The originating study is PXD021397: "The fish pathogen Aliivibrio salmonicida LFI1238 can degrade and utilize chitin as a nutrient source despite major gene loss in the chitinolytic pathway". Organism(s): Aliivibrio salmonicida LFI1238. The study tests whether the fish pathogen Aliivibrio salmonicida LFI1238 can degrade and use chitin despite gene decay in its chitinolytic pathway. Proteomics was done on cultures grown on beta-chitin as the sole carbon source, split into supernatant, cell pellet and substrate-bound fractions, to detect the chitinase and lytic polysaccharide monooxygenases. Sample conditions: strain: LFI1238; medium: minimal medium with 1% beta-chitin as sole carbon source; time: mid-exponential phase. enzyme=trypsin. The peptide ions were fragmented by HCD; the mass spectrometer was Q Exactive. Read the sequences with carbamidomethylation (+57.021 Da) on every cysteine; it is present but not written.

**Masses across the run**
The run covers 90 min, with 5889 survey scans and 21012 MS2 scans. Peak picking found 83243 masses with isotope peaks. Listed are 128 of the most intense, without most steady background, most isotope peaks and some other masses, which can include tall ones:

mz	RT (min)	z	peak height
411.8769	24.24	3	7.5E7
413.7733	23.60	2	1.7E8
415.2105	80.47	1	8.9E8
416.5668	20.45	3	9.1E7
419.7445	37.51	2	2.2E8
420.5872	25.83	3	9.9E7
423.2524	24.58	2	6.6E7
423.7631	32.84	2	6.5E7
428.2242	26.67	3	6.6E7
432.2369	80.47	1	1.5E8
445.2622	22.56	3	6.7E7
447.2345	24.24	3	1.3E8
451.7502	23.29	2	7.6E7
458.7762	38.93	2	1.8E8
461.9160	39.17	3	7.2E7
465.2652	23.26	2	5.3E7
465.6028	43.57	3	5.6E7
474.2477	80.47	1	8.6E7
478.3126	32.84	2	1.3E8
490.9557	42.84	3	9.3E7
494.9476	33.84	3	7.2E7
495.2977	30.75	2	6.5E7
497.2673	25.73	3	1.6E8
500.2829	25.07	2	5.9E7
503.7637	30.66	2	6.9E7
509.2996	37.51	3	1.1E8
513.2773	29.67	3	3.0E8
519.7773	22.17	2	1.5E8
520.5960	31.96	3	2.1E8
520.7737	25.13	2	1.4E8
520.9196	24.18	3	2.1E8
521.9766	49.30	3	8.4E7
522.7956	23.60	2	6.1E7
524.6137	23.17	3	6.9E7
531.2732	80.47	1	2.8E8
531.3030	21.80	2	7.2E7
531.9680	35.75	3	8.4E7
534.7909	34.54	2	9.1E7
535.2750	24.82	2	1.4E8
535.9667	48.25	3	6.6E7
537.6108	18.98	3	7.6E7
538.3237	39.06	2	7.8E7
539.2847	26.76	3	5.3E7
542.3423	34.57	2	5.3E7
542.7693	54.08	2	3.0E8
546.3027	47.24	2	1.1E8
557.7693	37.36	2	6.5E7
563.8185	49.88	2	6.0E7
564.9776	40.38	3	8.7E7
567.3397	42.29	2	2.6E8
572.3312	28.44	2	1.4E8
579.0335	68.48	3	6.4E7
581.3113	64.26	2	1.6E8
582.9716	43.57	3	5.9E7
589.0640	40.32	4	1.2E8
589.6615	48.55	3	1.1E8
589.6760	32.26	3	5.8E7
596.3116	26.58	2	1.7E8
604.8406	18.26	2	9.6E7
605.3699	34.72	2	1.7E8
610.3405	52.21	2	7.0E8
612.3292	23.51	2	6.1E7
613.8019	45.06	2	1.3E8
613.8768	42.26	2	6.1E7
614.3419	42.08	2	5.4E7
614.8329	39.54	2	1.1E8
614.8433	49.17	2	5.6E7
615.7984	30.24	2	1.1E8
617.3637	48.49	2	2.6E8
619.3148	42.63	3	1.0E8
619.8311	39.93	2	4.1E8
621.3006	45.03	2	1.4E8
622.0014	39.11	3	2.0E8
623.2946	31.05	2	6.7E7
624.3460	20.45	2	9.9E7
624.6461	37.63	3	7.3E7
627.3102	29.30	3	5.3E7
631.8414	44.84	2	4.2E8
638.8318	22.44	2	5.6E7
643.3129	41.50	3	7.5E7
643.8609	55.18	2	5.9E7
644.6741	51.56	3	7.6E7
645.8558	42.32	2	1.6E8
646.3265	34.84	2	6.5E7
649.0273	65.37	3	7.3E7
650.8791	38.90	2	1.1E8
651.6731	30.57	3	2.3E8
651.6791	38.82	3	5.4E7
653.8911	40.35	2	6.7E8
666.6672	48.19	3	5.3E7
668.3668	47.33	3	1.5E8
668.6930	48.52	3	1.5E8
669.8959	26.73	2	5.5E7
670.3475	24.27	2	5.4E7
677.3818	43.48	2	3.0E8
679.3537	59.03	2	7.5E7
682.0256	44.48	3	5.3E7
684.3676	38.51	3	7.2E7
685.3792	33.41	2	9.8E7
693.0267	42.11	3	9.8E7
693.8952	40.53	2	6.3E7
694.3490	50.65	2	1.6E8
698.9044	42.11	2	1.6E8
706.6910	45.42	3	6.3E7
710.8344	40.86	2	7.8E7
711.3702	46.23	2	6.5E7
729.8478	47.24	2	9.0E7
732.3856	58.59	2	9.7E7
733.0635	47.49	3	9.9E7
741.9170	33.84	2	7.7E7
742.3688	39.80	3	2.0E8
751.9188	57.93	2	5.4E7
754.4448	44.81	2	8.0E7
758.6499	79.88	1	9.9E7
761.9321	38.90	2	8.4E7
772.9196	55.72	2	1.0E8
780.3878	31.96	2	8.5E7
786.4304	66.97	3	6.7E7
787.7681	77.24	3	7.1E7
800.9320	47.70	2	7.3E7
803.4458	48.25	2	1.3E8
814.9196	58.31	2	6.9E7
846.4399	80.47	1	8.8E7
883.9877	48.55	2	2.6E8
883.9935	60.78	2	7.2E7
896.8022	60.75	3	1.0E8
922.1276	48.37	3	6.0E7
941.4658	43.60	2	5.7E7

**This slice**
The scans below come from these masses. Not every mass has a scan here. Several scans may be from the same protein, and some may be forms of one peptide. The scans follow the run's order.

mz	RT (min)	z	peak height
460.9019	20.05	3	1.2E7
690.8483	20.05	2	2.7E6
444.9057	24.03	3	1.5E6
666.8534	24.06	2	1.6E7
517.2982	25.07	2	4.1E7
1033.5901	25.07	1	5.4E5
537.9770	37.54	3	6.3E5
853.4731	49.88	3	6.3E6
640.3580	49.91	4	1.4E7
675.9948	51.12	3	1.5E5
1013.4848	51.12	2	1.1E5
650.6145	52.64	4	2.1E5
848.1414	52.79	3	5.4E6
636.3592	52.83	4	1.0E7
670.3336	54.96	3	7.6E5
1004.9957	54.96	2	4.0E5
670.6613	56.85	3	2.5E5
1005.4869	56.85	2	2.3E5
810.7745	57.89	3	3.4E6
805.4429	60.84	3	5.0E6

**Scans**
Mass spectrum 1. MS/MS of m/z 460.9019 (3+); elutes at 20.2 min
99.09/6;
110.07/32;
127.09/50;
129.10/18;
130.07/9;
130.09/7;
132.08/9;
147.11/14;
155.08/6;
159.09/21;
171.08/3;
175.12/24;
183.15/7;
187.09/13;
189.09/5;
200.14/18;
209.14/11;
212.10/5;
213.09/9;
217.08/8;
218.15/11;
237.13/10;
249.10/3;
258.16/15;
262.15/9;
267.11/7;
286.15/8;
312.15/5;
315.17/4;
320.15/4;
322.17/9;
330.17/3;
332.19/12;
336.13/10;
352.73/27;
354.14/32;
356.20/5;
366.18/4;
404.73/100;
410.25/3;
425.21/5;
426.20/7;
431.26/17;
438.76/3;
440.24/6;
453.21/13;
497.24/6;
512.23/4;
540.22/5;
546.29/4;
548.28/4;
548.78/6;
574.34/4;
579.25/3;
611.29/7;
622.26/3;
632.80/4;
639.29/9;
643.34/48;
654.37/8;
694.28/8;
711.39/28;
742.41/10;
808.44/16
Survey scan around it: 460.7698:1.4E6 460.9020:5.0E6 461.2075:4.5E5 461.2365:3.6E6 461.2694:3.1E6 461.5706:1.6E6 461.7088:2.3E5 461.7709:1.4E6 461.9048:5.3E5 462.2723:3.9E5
Assignments: immonium H at 110.07, y1-H2O at 129.10, y1-NH3 at 130.09, y1 at 147.11, immonium W at 159.09, y2-H2O at 200.14, y2 at 218.15, a2 at 258.16, b2 at 286.15, int VPD at 312.15, y3-NH3 at 315.17, b5²⁺ at 320.15, y6²⁺ at 322.17, y3 at 332.19, int SEH-H2O at 336.13, int SEH at 354.14, int EHV at 366.18, int PDVN at 426.20, y4 at 431.26, y8²⁺ at 440.24, int SEHV at 453.21, int PDVNA at 497.24, int WSEH at 540.22, y5 at 546.29, y10²⁺ at 548.28, a5 at 611.29, y11-NH3²⁺ at 632.80, b5 at 639.29, y6 at 643.34, y7 at 742.41
Ranking:
1. VWSEHVPDVNAK - 0.99
Source protein: Immunogenic protein (VSAL_I1229, B6EJP9)

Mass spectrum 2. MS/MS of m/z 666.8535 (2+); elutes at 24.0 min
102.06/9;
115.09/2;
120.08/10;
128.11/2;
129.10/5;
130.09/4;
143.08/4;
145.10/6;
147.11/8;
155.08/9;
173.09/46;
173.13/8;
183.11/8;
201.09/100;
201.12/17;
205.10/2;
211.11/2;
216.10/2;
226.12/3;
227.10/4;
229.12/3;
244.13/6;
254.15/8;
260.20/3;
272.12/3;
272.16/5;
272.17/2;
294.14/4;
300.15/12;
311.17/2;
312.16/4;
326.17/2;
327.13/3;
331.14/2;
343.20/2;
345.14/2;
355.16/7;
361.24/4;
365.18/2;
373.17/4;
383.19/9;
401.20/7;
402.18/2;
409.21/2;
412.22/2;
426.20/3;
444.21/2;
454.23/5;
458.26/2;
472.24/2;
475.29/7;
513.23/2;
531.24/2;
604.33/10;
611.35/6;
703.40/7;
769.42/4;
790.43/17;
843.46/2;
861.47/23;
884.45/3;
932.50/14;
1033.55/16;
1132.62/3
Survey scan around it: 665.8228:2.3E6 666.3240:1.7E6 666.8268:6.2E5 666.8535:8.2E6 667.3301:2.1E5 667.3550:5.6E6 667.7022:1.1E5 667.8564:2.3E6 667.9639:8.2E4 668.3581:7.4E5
Assignments: immonium E at 102.06, int AA-CO at 115.09, y1-H2O at 129.10, y1-NH3 at 130.09, int AA at 143.08, y1 at 147.11, a2 at 173.09, int VT-CO at 173.13, int VT-H2O at 183.11, b2 at 201.09, int VT at 201.12, int EV-H2O at 211.11, int NT at 216.10, int TAA-H2O at 226.12, int EV at 229.12, int TAA at 244.13, y2 at 260.20, a3 at 272.16, b3 at 300.15, int ENT-H2O at 327.13, y6-H2O²⁺ at 343.20, int ENT at 345.14, y3 at 361.24, b4-H2O at 383.19, b4 at 401.20, int VENT at 444.21, b5-H2O at 454.23, y4-NH3 at 458.26, b5 at 472.24, y4 at 475.29, y5 at 604.33, y6 at 703.40, y7 at 790.43, y8-H2O at 843.46, y8 at 861.47, y9 at 932.50, y10 at 1033.55, y11 at 1132.62
Ranking:
1. AEVTAASVENTIK - 0.99
Source protein: Immunogenic protein (VSAL_I1229, B6EJP9)

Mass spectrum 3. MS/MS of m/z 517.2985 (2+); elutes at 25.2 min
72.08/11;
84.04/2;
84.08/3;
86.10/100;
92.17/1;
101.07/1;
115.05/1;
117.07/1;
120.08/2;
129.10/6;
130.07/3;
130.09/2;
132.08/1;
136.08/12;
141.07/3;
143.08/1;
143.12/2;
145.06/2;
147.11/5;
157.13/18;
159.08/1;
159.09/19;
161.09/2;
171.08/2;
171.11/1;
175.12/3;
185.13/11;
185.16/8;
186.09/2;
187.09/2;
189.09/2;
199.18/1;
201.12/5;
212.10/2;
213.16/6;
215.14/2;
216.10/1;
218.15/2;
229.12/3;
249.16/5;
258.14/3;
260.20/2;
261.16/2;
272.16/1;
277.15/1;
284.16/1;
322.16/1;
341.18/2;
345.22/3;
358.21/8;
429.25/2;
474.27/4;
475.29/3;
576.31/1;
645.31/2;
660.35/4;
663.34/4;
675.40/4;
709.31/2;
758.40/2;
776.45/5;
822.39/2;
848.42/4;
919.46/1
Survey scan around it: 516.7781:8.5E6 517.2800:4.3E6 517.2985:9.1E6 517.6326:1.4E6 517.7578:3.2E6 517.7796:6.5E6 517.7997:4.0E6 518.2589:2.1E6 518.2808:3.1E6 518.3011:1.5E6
Assignments: immonium Q-NH3 at 84.04, immonium K-NH3 at 84.08, immonium L/I at 86.10, immonium Q at 101.07, a2 at 117.07, y1-H2O at 129.10, y1-NH3 at 130.09, int GI-CO at 143.12, b2 at 145.06, y1 at 147.11, int TS-CO at 161.09, int TS-H2O at 171.08, int GI at 171.11, int TS at 189.09, int SL at 201.12, int IT at 215.14, int SQ at 216.10, b3 at 258.14, y2 at 260.20, b4-H2O at 341.18, y4 at 475.29, y6 at 675.40, y7 at 776.45
Ranking:
1. SGITSLSQLK - 0.99
Source protein: Immunogenic protein (VSAL_I1229, B6EJP9)
Likely also present: LASTWEGIR, charge 2, m/z 516.78; its peaks: y1 at 175.12, b2 at 185.13, b3 at 272.16, y3 at 345.22, y4 at 474.27, y5 at 660.35, y7 at 848.42, y8 at 919.46

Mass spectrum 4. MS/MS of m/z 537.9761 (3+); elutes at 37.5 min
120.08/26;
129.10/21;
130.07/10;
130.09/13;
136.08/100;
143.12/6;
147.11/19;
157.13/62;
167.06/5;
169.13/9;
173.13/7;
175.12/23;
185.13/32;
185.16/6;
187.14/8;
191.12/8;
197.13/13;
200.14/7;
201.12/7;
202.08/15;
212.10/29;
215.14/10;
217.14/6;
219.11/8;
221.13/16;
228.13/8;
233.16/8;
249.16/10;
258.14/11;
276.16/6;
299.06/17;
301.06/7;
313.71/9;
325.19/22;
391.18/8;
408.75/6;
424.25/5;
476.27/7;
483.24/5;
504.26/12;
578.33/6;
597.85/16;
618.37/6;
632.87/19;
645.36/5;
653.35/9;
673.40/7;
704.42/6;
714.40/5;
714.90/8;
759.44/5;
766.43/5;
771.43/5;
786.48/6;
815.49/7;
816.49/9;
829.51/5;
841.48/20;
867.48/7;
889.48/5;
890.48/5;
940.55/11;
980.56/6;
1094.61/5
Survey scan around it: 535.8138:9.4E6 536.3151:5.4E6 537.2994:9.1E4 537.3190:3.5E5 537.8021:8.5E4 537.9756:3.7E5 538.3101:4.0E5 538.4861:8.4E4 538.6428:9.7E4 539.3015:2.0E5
Assignments: y1-H2O at 129.10, y1-NH3 at 130.09, immonium Y at 136.08, y1 at 147.11, a2 at 157.13, b2 at 185.13, y2-H2O at 258.14, y2 at 276.16, int PNL at 325.19, int PNLV at 424.25, y11²⁺ at 632.87, y6 at 704.42, y12²⁺ at 714.40, y12²⁺ isotope at 714.90, b7 at 771.43, y7 at 841.48, b8-H2O at 890.48, y8 at 940.55
Ranking:
1. ALYPNLVHTLTLEK - 0.99
Source protein: Immunogenic protein (VSAL_I1229, B6EJP9)

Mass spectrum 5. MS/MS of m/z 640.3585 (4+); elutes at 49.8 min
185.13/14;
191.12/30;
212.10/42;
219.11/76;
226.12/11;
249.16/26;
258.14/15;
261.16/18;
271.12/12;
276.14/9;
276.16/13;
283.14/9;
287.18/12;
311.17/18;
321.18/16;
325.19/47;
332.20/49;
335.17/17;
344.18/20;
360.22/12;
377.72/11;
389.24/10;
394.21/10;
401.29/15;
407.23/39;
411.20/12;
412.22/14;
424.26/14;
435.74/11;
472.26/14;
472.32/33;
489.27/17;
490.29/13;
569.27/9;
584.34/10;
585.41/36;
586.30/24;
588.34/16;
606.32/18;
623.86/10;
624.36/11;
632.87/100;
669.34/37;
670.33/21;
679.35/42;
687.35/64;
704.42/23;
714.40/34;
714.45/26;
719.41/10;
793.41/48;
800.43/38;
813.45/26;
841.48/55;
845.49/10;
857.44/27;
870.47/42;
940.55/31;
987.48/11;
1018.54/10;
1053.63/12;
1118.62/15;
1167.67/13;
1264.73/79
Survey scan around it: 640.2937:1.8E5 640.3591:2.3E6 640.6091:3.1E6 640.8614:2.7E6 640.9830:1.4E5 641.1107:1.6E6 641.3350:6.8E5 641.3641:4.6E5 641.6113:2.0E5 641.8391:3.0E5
Compared with scan 4, this peptide measures about 946.50 Da heavier. Shared peaks include that scan's y2, y6, y7, y8, y11²⁺ and y12²⁺.
Assignments: int AL at 185.13, int FA-CO at 191.12, int PN at 212.10, int FA at 219.11, y2-H2O at 258.14, b2 at 276.14, y2 at 276.16, int PVN at 311.17, int PNL at 325.19, int LFA at 332.20, b6-H2O²⁺ at 335.17, b6²⁺ at 344.18, y3 at 389.24, int PVNT at 412.22, int PNLV at 424.26, b4 at 472.26, y4 at 490.29, b5-NH3 at 569.27, y10²⁺ at 584.34, b5 at 586.30, y11-H2O²⁺ at 623.86, y11-H2O²⁺ isotope at 624.36, y11²⁺ at 632.87, b6-H2O at 669.34, b6 at 687.35, y6 at 704.42, y12²⁺ at 714.40, b7 at 800.43, y7 at 841.48, y8 at 940.55, b9 at 1018.54, y9 at 1053.63, y10 at 1167.67, y11 at 1264.73
Ranking:
1. KM(ox)PVNTLFALYPNLVHTLTLEK - 0.99
Source protein: Immunogenic protein (VSAL_I1229, B6EJP9)

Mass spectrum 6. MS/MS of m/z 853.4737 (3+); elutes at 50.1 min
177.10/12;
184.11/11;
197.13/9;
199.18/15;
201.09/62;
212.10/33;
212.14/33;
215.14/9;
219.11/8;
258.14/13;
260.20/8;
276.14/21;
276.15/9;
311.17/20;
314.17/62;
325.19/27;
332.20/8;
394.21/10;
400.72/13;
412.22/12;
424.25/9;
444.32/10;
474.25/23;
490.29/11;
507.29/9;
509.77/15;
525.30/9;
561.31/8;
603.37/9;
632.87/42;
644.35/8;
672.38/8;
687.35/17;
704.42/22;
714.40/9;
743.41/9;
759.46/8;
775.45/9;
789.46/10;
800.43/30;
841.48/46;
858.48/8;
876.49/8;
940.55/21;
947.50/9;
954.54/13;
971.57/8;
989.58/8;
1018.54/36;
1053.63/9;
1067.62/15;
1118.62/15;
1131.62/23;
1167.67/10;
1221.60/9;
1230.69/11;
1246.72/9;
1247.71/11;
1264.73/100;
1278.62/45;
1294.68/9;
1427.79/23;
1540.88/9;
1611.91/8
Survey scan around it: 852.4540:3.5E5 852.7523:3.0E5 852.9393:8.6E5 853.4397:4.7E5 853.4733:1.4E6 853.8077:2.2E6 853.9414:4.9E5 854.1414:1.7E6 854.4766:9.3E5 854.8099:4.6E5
Same neutral mass as scan 5, in a different charge state and at about the same time. Recurring here: that scan's y6, y7, y8, y9, y10, y11, y11²⁺ and y12²⁺.
Assignments: int PN-CO at 184.11, int PV at 197.13, int PN at 212.10, b2-CH4SO at 212.14, int TL at 215.14, int FA at 219.11, y2-H2O at 258.14, b2 at 276.14, y2 at 276.15, int PVN at 311.17, int PNL at 325.19, int LFA at 332.20, b7²⁺ at 400.72, int PVNT at 412.22, int PNLV at 424.25, b8²⁺ at 474.25, y4 at 490.29, b9²⁺ at 509.77, int PVNTL at 525.30, int PNLVH at 561.31, y5 at 603.37, y11²⁺ at 632.87, b6 at 687.35, y6 at 704.42, y12²⁺ at 714.40, b7 at 800.43, y7 at 841.48, y8 at 940.55, b8 at 947.50, b9-CH4SO at 954.54, b9 at 1018.54, y9 at 1053.63, b10-CH4SO at 1067.62, b10 at 1131.62, y10 at 1167.67, b11-CH4SO at 1230.69, y11-H2O at 1246.72, y11-H2O isotope at 1247.71, y11 at 1264.73, b11 at 1294.68, y12 at 1427.79, y13 at 1540.88, y14 at 1611.91
Ranking:
1. KM(ox)PVNTLFALYPNLVHTLTLEK - 0.99
Source protein: Immunogenic protein (VSAL_I1229, B6EJP9)

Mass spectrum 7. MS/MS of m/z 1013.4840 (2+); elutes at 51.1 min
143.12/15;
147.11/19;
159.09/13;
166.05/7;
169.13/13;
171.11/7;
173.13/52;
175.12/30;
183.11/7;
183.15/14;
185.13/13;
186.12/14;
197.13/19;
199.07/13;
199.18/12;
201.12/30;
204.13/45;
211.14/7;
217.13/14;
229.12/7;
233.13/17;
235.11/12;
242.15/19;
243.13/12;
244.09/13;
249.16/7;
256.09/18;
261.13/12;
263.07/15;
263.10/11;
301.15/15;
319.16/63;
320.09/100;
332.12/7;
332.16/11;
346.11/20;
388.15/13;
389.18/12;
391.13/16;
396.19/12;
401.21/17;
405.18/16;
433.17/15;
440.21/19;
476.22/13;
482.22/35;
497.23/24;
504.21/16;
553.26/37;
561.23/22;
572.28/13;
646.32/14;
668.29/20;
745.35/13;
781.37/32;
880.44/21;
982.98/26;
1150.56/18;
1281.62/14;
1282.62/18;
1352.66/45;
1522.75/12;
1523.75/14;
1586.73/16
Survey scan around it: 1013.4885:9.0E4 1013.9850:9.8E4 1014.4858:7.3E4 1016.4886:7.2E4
Assignments: int GI-CO at 143.12, y1 at 147.11, int GI at 171.11, int IA at 185.13, y2-H2O at 186.12, int LD-CO at 201.12, y2 at 204.13, int LD at 229.12, int M(ox)I-CO at 233.13, int AY at 235.11, int IAG at 242.15, b3-CH4SO at 256.09, int M(ox)I at 261.13, int DM(ox) at 263.07, y3-H2O at 301.15, y3 at 319.16, b3 at 320.09, int M(ox)IA at 332.16, int M(ox)IAG at 389.18, a4 at 405.18, b4 at 433.17, b5-CH4SO at 440.21, a5 at 476.22, y4 at 482.22, b6-CH4SO at 497.23, b5 at 504.21, y5 at 553.26, b6 at 561.23, y6 at 668.29, b8 at 745.35, y7 at 781.37, y8 at 880.44, y11 at 1150.56, y12 at 1281.62, y12 isotope at 1282.62, y13 at 1352.66, y15 at 1522.75, y15 isotope at 1523.75
Ranking:
1. GDM(ox)IAGIAMGNVVLDAYN(deam)GK - 0.99
Source protein: Immunogenic protein (VSAL_I1229, B6EJP9)

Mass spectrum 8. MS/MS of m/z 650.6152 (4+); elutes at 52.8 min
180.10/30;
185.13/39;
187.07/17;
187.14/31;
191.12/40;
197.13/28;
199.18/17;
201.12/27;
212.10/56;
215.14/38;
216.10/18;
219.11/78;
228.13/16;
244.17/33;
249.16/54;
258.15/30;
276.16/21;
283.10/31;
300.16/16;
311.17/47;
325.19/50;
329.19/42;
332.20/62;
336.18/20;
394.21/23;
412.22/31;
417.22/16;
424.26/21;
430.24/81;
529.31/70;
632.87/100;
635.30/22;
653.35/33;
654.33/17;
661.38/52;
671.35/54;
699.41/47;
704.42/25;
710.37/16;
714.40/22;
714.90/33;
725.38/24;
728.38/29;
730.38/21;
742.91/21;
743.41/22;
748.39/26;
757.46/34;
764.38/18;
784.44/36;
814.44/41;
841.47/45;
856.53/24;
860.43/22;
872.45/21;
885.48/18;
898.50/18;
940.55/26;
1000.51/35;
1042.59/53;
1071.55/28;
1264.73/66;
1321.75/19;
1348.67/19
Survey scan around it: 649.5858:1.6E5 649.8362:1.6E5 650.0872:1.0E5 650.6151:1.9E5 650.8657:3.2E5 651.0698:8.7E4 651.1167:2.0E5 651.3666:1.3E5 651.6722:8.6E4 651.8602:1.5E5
Assignments: none
Ranking: none found

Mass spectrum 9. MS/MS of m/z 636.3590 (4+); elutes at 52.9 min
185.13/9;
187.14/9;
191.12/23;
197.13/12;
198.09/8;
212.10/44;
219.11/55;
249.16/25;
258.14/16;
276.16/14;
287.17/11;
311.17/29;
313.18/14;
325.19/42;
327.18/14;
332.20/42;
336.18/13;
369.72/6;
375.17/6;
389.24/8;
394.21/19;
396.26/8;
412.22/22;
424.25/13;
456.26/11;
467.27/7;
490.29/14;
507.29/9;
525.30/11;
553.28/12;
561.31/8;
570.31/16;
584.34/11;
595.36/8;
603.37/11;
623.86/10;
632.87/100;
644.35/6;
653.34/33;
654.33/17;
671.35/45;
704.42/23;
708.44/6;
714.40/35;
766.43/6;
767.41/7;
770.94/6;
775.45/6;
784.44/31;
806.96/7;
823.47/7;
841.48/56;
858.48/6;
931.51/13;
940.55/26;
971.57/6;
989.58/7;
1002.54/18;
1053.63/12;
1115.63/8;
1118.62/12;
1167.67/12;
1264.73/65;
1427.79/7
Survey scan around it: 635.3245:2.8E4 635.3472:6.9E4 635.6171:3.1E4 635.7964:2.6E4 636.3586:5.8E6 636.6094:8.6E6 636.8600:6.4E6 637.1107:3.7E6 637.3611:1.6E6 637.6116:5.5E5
Against scan 6, the neutral mass is about 15.99 Da lighter. Recurring here: that scan's y7, y8, y9, y10, y11, y11²⁺, y12 and y12²⁺. Moved by the same mass: that scan's b6 to 671.35, b7 to 784.44, b8 to 931.51, b9 to 1002.54, b10 to 1115.63.
Assignments: int AL at 185.13, int FA-CO at 191.12, int PV at 197.13, int PN at 212.10, int FA at 219.11, y2-H2O at 258.14, y2 at 276.16, int PVN at 311.17, int PNL at 325.19, b6-H2O²⁺ at 327.18, int LFA at 332.20, b6²⁺ at 336.18, int YPN at 375.17, y3 at 389.24, int PVNT at 412.22, int PNLV at 424.25, b4 at 456.26, y4 at 490.29, int PVNTL at 525.30, b5-NH3 at 553.28, int PNLVH at 561.31, b5 at 570.31, y10²⁺ at 584.34, y5 at 603.37, y11-H2O²⁺ at 623.86, y11²⁺ at 632.87, b6-H2O at 653.34, b6-NH3 at 654.33, b6 at 671.35, y6 at 704.42, y12²⁺ at 714.40, b7-H2O at 766.43, b7-NH3 at 767.41, y13²⁺ at 770.94, b7 at 784.44, y7-H2O at 823.47, y7 at 841.48, b8 at 931.51, y8 at 940.55, b9 at 1002.54, y9 at 1053.63, b10 at 1115.63, y10 at 1167.67, y11 at 1264.73, y12 at 1427.79
Ranking:
1. KMPVNTLFALYPNLVHTLTLEK - 0.99
Source protein: Immunogenic protein (VSAL_I1229, B6EJP9)

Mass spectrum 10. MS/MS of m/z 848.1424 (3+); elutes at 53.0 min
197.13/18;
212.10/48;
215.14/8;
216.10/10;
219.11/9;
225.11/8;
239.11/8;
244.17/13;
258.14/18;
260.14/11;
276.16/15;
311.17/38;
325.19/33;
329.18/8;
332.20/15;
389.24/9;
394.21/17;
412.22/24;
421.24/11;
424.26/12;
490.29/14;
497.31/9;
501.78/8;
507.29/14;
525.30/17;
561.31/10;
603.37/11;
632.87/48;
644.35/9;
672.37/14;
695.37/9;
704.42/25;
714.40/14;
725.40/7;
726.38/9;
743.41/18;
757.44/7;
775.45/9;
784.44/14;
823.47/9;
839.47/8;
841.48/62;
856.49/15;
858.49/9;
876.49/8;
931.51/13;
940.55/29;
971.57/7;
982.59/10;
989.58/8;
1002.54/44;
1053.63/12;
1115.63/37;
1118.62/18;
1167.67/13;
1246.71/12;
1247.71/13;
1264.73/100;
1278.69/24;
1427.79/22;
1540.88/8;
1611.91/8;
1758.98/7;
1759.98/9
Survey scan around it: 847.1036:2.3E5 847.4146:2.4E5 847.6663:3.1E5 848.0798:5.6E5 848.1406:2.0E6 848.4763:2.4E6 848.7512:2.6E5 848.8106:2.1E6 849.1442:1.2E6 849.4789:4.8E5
The same neutral mass as scan 9, at another charge and at about the same time. Recurring here: that scan's y7, y8, y9, y10, y11, y11²⁺, y12 and y12²⁺.
Assignments: int PV at 197.13, int PN at 212.10, int TL at 215.14, int NT at 216.10, int FA at 219.11, int HT at 239.11, y2-H2O at 258.14, b2 at 260.14, y2 at 276.16, int PVN at 311.17, int PNL at 325.19, int NTL at 329.18, int LFA at 332.20, y3 at 389.24, int PVNT at 412.22, y7²⁺ at 421.24, int PNLV at 424.26, y4 at 490.29, b9²⁺ at 501.78, int PVNTL at 525.30, int PNLVH at 561.31, y5 at 603.37, y11²⁺ at 632.87, int PVNTLF at 672.37, y6 at 704.42, y12²⁺ at 714.40, b7 at 784.44, y7-H2O at 823.47, y7 at 841.48, b8 at 931.51, y8 at 940.55, b9 at 1002.54, y9 at 1053.63, b10 at 1115.63, y10 at 1167.67, y11-H2O at 1246.71, y11-H2O isotope at 1247.71, y11 at 1264.73, b11 at 1278.69, y12 at 1427.79, y13 at 1540.88, y14 at 1611.91, y15 at 1758.98, y15 isotope at 1759.98
Ranking:
1. KMPVNTLFALYPNLVHTLTLEK - 0.99
Source protein: Immunogenic protein (VSAL_I1229, B6EJP9)

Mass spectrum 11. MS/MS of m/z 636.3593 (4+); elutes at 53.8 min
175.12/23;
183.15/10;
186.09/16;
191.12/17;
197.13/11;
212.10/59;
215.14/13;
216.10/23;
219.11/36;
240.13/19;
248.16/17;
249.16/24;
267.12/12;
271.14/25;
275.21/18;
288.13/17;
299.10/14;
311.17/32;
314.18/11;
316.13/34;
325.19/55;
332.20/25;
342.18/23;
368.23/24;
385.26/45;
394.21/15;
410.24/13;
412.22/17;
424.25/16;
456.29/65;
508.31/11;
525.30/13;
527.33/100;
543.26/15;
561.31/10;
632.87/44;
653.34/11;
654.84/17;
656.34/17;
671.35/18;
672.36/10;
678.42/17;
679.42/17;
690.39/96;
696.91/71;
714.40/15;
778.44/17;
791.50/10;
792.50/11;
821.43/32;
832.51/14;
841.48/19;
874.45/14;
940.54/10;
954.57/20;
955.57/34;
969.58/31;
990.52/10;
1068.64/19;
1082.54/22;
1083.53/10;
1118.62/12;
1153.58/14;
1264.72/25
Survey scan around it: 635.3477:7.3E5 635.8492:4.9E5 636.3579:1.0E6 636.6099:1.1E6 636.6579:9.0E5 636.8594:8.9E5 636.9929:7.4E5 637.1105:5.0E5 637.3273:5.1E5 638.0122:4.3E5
Assignments: none
Ranking: no reliable match
A peptide near this m/z would explain some peaks: GVNALWNAGGFMYAAPIR, charge 3, m/z 636.66; its peaks: y1 at 175.12, b3 at 271.14, b4 at 342.18, y3 at 385.26, y4 at 456.29, y5 at 527.33, y6 at 690.39, y7 at 821.43, y10 at 1082.54, y11 at 1153.58

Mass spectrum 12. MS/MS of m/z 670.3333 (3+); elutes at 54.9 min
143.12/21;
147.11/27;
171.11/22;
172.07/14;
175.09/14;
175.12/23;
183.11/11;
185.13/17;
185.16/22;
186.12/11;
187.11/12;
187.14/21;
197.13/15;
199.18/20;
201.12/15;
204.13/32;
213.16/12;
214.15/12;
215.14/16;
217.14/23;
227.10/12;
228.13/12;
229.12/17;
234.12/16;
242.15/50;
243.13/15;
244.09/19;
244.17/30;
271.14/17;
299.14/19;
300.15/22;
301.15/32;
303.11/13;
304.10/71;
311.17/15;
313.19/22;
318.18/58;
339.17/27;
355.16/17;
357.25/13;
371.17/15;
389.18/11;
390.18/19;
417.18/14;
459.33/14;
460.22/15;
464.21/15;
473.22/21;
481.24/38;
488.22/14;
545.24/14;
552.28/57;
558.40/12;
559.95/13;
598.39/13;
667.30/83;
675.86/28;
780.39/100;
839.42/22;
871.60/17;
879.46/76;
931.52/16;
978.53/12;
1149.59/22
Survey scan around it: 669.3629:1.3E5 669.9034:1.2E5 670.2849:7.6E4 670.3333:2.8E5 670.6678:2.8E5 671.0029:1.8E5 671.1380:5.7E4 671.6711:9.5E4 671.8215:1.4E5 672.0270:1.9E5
Assignments: int GI-CO at 143.12, y1 at 147.11, int GI at 171.11, int GN at 172.07, int IA at 185.13, int VL-CO at 185.16, y2-H2O at 186.12, y2-NH3 at 187.11, int LD-CO at 201.12, y2 at 204.13, int VL at 213.16, int LD at 229.12, int IAG at 242.15, int GNV at 271.14, int LDA at 300.15, y3-NH3 at 301.15, int MGN at 303.11, b3 at 304.10, int NVV at 313.19, y3 at 318.18, a4 at 389.18, b4 at 417.18, a5 at 460.22, y4-NH3 at 464.21, y4 at 481.24, b5 at 488.22, b6 at 545.24, y5 at 552.28, y6 at 667.30, y7 at 780.39, y8 at 879.46, y9 at 978.53, y11 at 1149.59
Ranking:
1. GDMIAGIAMGNVVLDAYNGK - 0.99
Source protein: Immunogenic protein (VSAL_I1229, B6EJP9)

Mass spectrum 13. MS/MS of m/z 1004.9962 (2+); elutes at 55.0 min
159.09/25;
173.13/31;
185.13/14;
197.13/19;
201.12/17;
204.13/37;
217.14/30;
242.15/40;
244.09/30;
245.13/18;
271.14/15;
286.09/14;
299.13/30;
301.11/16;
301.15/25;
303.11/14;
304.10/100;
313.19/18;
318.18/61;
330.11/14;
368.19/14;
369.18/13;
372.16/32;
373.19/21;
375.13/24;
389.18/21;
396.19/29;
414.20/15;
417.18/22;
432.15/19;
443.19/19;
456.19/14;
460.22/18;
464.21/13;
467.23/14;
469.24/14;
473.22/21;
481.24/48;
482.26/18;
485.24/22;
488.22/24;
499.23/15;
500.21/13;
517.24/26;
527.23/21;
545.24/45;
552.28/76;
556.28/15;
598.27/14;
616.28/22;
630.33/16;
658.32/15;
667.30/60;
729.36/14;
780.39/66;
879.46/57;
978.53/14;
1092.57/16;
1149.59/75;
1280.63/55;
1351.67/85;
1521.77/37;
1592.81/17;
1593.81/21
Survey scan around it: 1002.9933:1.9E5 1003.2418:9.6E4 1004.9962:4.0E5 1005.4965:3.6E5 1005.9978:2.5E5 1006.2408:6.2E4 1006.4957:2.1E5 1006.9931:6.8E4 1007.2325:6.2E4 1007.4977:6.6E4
The same neutral mass as scan 12, in a different charge state and at about the same time. The peaks in common include that scan's y3, y4, y5, y6, y7, y8, y9 and y11.
Assignments: int IA at 185.13, y2 at 204.13, int MI-CO at 217.14, int IAG at 242.15, int MI at 245.13, int GNV at 271.14, b3-H2O at 286.09, y3-NH3 at 301.15, int MGN at 303.11, b3 at 304.10, int NVV at 313.19, y3 at 318.18, int MIAG at 373.19, a4 at 389.18, b4 at 417.18, a5 at 460.22, y4-NH3 at 464.21, y4 at 481.24, b5 at 488.22, a6 at 517.24, b6-H2O at 527.23, b6 at 545.24, y5 at 552.28, a7 at 630.33, b7 at 658.32, y6 at 667.30, b8 at 729.36, y7 at 780.39, y8 at 879.46, y9 at 978.53, y10 at 1092.57, y11 at 1149.59, y12 at 1280.63, y13 at 1351.67, y15 at 1521.77, y16 at 1592.81, y16 isotope at 1593.81
Ranking:
1. GDMIAGIAMGNVVLDAYNGK - 0.99
Source protein: Immunogenic protein (VSAL_I1229, B6EJP9)

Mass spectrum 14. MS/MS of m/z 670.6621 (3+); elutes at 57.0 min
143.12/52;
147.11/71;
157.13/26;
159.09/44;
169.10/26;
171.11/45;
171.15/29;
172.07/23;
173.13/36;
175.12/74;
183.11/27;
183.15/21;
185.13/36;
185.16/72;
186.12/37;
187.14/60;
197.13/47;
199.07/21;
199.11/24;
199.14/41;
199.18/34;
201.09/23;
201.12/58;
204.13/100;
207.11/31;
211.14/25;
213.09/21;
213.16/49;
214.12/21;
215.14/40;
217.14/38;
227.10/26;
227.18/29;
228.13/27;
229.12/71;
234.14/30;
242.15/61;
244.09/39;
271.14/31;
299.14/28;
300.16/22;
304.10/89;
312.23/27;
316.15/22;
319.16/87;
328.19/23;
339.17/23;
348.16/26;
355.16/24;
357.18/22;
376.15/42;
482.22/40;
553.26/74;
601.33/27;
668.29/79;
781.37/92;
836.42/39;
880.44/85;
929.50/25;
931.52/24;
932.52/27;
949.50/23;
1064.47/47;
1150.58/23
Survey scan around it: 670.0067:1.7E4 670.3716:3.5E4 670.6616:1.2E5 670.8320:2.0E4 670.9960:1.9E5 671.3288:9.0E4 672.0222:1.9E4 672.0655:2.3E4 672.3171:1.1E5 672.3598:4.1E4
Compared with scan 12, this peptide measures about 0.99 Da heavier. Recurring here: scan 12's b3, y1 and y2. Moved by the same mass: that scan's y3 to 319.16, y4 to 482.22, y5 to 553.26, y6 to 668.29, y7 to 781.37.
Assignments: y1 at 147.11, y2-H2O at 186.12, y2 at 204.13, int IAG at 242.15, int GNV at 271.14, int LDA at 300.16, b3 at 304.10, int VVL at 312.23, y3 at 319.16, int VLD at 328.19, y4 at 482.22, y5 at 553.26, y6 at 668.29, y7 at 781.37, y8 at 880.44, y11 at 1150.58
Ranking:
1. GDMIAGIAMGNVVLDAYN(deam)GK - 0.99
Source protein: Immunogenic protein (VSAL_I1229, B6EJP9)

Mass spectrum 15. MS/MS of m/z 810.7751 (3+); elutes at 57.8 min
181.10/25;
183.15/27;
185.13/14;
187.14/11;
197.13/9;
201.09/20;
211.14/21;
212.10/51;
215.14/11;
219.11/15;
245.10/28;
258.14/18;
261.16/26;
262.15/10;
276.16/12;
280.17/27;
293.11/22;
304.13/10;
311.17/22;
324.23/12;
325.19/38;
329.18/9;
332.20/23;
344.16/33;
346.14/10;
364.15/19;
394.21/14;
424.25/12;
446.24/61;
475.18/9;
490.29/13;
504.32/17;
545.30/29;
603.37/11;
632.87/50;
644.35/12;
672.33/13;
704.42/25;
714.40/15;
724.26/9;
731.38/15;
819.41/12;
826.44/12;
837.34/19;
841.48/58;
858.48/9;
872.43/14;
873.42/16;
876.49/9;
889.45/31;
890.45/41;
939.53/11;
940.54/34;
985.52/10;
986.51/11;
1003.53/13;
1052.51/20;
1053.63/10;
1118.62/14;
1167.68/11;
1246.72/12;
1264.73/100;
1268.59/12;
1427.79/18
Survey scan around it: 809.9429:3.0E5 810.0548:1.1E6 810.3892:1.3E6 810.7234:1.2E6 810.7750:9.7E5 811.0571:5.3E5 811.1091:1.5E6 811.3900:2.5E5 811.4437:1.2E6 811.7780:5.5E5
Relative to scan 6, the neutral mass is about 128.10 Da lighter. The peaks in common include scan 6's y7, y8, y9, y10, y11, y11²⁺, y12 and y12²⁺. Moved by the same mass: that scan's b8 to 819.41 (b7 here), b9 to 890.45 (b8 here), b10 to 1003.53 (b9 here).
Assignments: b2-CH4SO at 181.10, int AL at 185.13, int TL-CO at 187.14, int PV at 197.13, int PN at 212.10, int TL at 215.14, int FA at 219.11, b2 at 245.10, y2-H2O at 258.14, y2 at 276.16, b3-CH4SO at 280.17, int PVN at 311.17, int PNL at 325.19, int NTL at 329.18, int LFA at 332.20, b3 at 344.16, b4-CH4SO at 394.21, int PNLV at 424.25, y4 at 490.29, y5 at 603.37, y11²⁺ at 632.87, y6 at 704.42, y12²⁺ at 714.40, b7 at 819.41, b8-CH4SO at 826.44, y7 at 841.48, b8-H2O at 872.43, b8-NH3 at 873.42, b8 at 890.45, b9-CH4SO at 939.53, y8 at 940.54, b9-H2O at 985.52, b9-NH3 at 986.51, b9 at 1003.53, y9 at 1053.63, y10 at 1167.68, y11-H2O at 1246.72, y11 at 1264.73, y12 at 1427.79
Ranking:
1. M(ox)PVNTLFALYPNLVHTLTLEK - 0.99
Source protein: Immunogenic protein (VSAL_I1229, B6EJP9)
Likely also present: EAYEACLPILSEYGTWVGQNK, charge 3, m/z 810.06; its peaks: b2 at 201.09, y2 at 261.16, b3 at 364.15, y4 at 446.24, y5 at 545.30, b6 at 724.26, y6 at 731.38, b7 at 837.34, y8 at 889.45, y9 at 1052.51, y11 at 1268.59

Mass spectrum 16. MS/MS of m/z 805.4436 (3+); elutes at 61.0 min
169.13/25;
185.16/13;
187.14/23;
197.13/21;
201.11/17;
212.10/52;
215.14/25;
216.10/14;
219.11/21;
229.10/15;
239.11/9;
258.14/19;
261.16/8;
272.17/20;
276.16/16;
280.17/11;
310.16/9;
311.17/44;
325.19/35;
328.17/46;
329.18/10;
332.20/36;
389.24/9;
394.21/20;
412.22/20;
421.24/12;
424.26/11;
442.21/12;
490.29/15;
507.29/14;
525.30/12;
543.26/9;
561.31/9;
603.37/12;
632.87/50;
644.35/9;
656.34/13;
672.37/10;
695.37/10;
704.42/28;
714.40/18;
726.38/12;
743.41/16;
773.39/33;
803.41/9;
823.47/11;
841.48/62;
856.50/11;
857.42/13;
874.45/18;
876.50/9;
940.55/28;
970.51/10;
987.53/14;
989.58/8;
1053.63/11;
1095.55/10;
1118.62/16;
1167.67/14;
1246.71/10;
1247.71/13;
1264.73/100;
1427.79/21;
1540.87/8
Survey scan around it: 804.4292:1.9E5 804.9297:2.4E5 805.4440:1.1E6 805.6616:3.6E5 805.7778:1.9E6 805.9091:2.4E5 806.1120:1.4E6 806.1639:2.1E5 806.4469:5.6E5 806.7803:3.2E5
Compared with scan 15, this peptide measures about 15.99 Da lighter. Shared peaks include that scan's y7, y8, y9, y10, y11, y11²⁺, y12 and y12²⁺. Shifted by that mass: scan 15's b2 to 229.10, b3 to 328.17, b7 to 803.41, b8 to 874.45, b9 to 987.53.
Assignments: int PV-CO at 169.13, int TL-CO at 187.14, int PV at 197.13, a2 at 201.11, int PN at 212.10, int TL at 215.14, int NT at 216.10, int FA at 219.11, b2 at 229.10, int HT at 239.11, y2-H2O at 258.14, int LF at 261.16, y2 at 276.16, b3-H2O at 310.16, int PVN at 311.17, int PNL at 325.19, b3 at 328.17, int NTL at 329.18, int LFA at 332.20, y3 at 389.24, int PVNT at 412.22, y7²⁺ at 421.24, int PNLV at 424.26, b4 at 442.21, y4 at 490.29, int PVNTL at 525.30, b5 at 543.26, int PNLVH at 561.31, y5 at 603.37, y11²⁺ at 632.87, b6 at 656.34, int PVNTLF at 672.37, y6 at 704.42, y12²⁺ at 714.40, b7 at 803.41, y7-H2O at 823.47, y7 at 841.48, b8-NH3 at 857.42, b8 at 874.45, y8 at 940.55, b9-NH3 at 970.51, b9 at 987.53, y9 at 1053.63, y10 at 1167.67, y11-H2O at 1246.71, y11-H2O isotope at 1247.71, y11 at 1264.73, y12 at 1427.79, y13 at 1540.87
Ranking:
1. MPVNTLFALYPNLVHTLTLEK - 0.99
Source protein: Immunogenic protein (VSAL_I1229, B6EJP9)

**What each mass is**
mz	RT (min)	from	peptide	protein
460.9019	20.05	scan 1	VWSEHVPDVNAK	Immunogenic protein (B6EJP9)
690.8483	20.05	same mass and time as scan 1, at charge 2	VWSEHVPDVNAK	Immunogenic protein (B6EJP9)
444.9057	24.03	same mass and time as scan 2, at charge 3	AEVTAASVENTIK	Immunogenic protein (B6EJP9)
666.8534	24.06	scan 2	AEVTAASVENTIK	Immunogenic protein (B6EJP9)
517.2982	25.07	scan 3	SGITSLSQLK	Immunogenic protein (B6EJP9)
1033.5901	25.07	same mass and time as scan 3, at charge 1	SGITSLSQLK	Immunogenic protein (B6EJP9)
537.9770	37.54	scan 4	ALYPNLVHTLTLEK	Immunogenic protein (B6EJP9)
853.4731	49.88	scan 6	KM(ox)PVNTLFALYPNLVHTLTLEK	Immunogenic protein (B6EJP9)
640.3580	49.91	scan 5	KM(ox)PVNTLFALYPNLVHTLTLEK	Immunogenic protein (B6EJP9)
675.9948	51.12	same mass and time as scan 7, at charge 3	GDM(ox)IAGIAMGNVVLDAYN(deam)GK	Immunogenic protein (B6EJP9)
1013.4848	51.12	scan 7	GDM(ox)IAGIAMGNVVLDAYN(deam)GK	Immunogenic protein (B6EJP9)
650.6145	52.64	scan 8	unassigned	-
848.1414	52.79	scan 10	KMPVNTLFALYPNLVHTLTLEK	Immunogenic protein (B6EJP9)
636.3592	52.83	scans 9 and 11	KMPVNTLFALYPNLVHTLTLEK	Immunogenic protein (B6EJP9)
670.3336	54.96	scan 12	GDMIAGIAMGNVVLDAYNGK	Immunogenic protein (B6EJP9)
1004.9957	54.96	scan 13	GDMIAGIAMGNVVLDAYNGK	Immunogenic protein (B6EJP9)
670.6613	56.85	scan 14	GDMIAGIAMGNVVLDAYN(deam)GK	Immunogenic protein (B6EJP9)
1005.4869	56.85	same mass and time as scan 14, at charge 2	GDMIAGIAMGNVVLDAYN(deam)GK	Immunogenic protein (B6EJP9)
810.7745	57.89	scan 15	M(ox)PVNTLFALYPNLVHTLTLEK	Immunogenic protein (B6EJP9)
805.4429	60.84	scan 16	MPVNTLFALYPNLVHTLTLEK	Immunogenic protein (B6EJP9)

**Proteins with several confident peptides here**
- Scans 1, 2, 3, 4, 5, 6, 7, 9, 10, 12, 13, 14, 15 and 16: 7 peptides of Immunogenic protein (VSAL_I1229, B6EJP9). These scans cover residues 46-70, 74-93 and 99-130 of its 310 residues.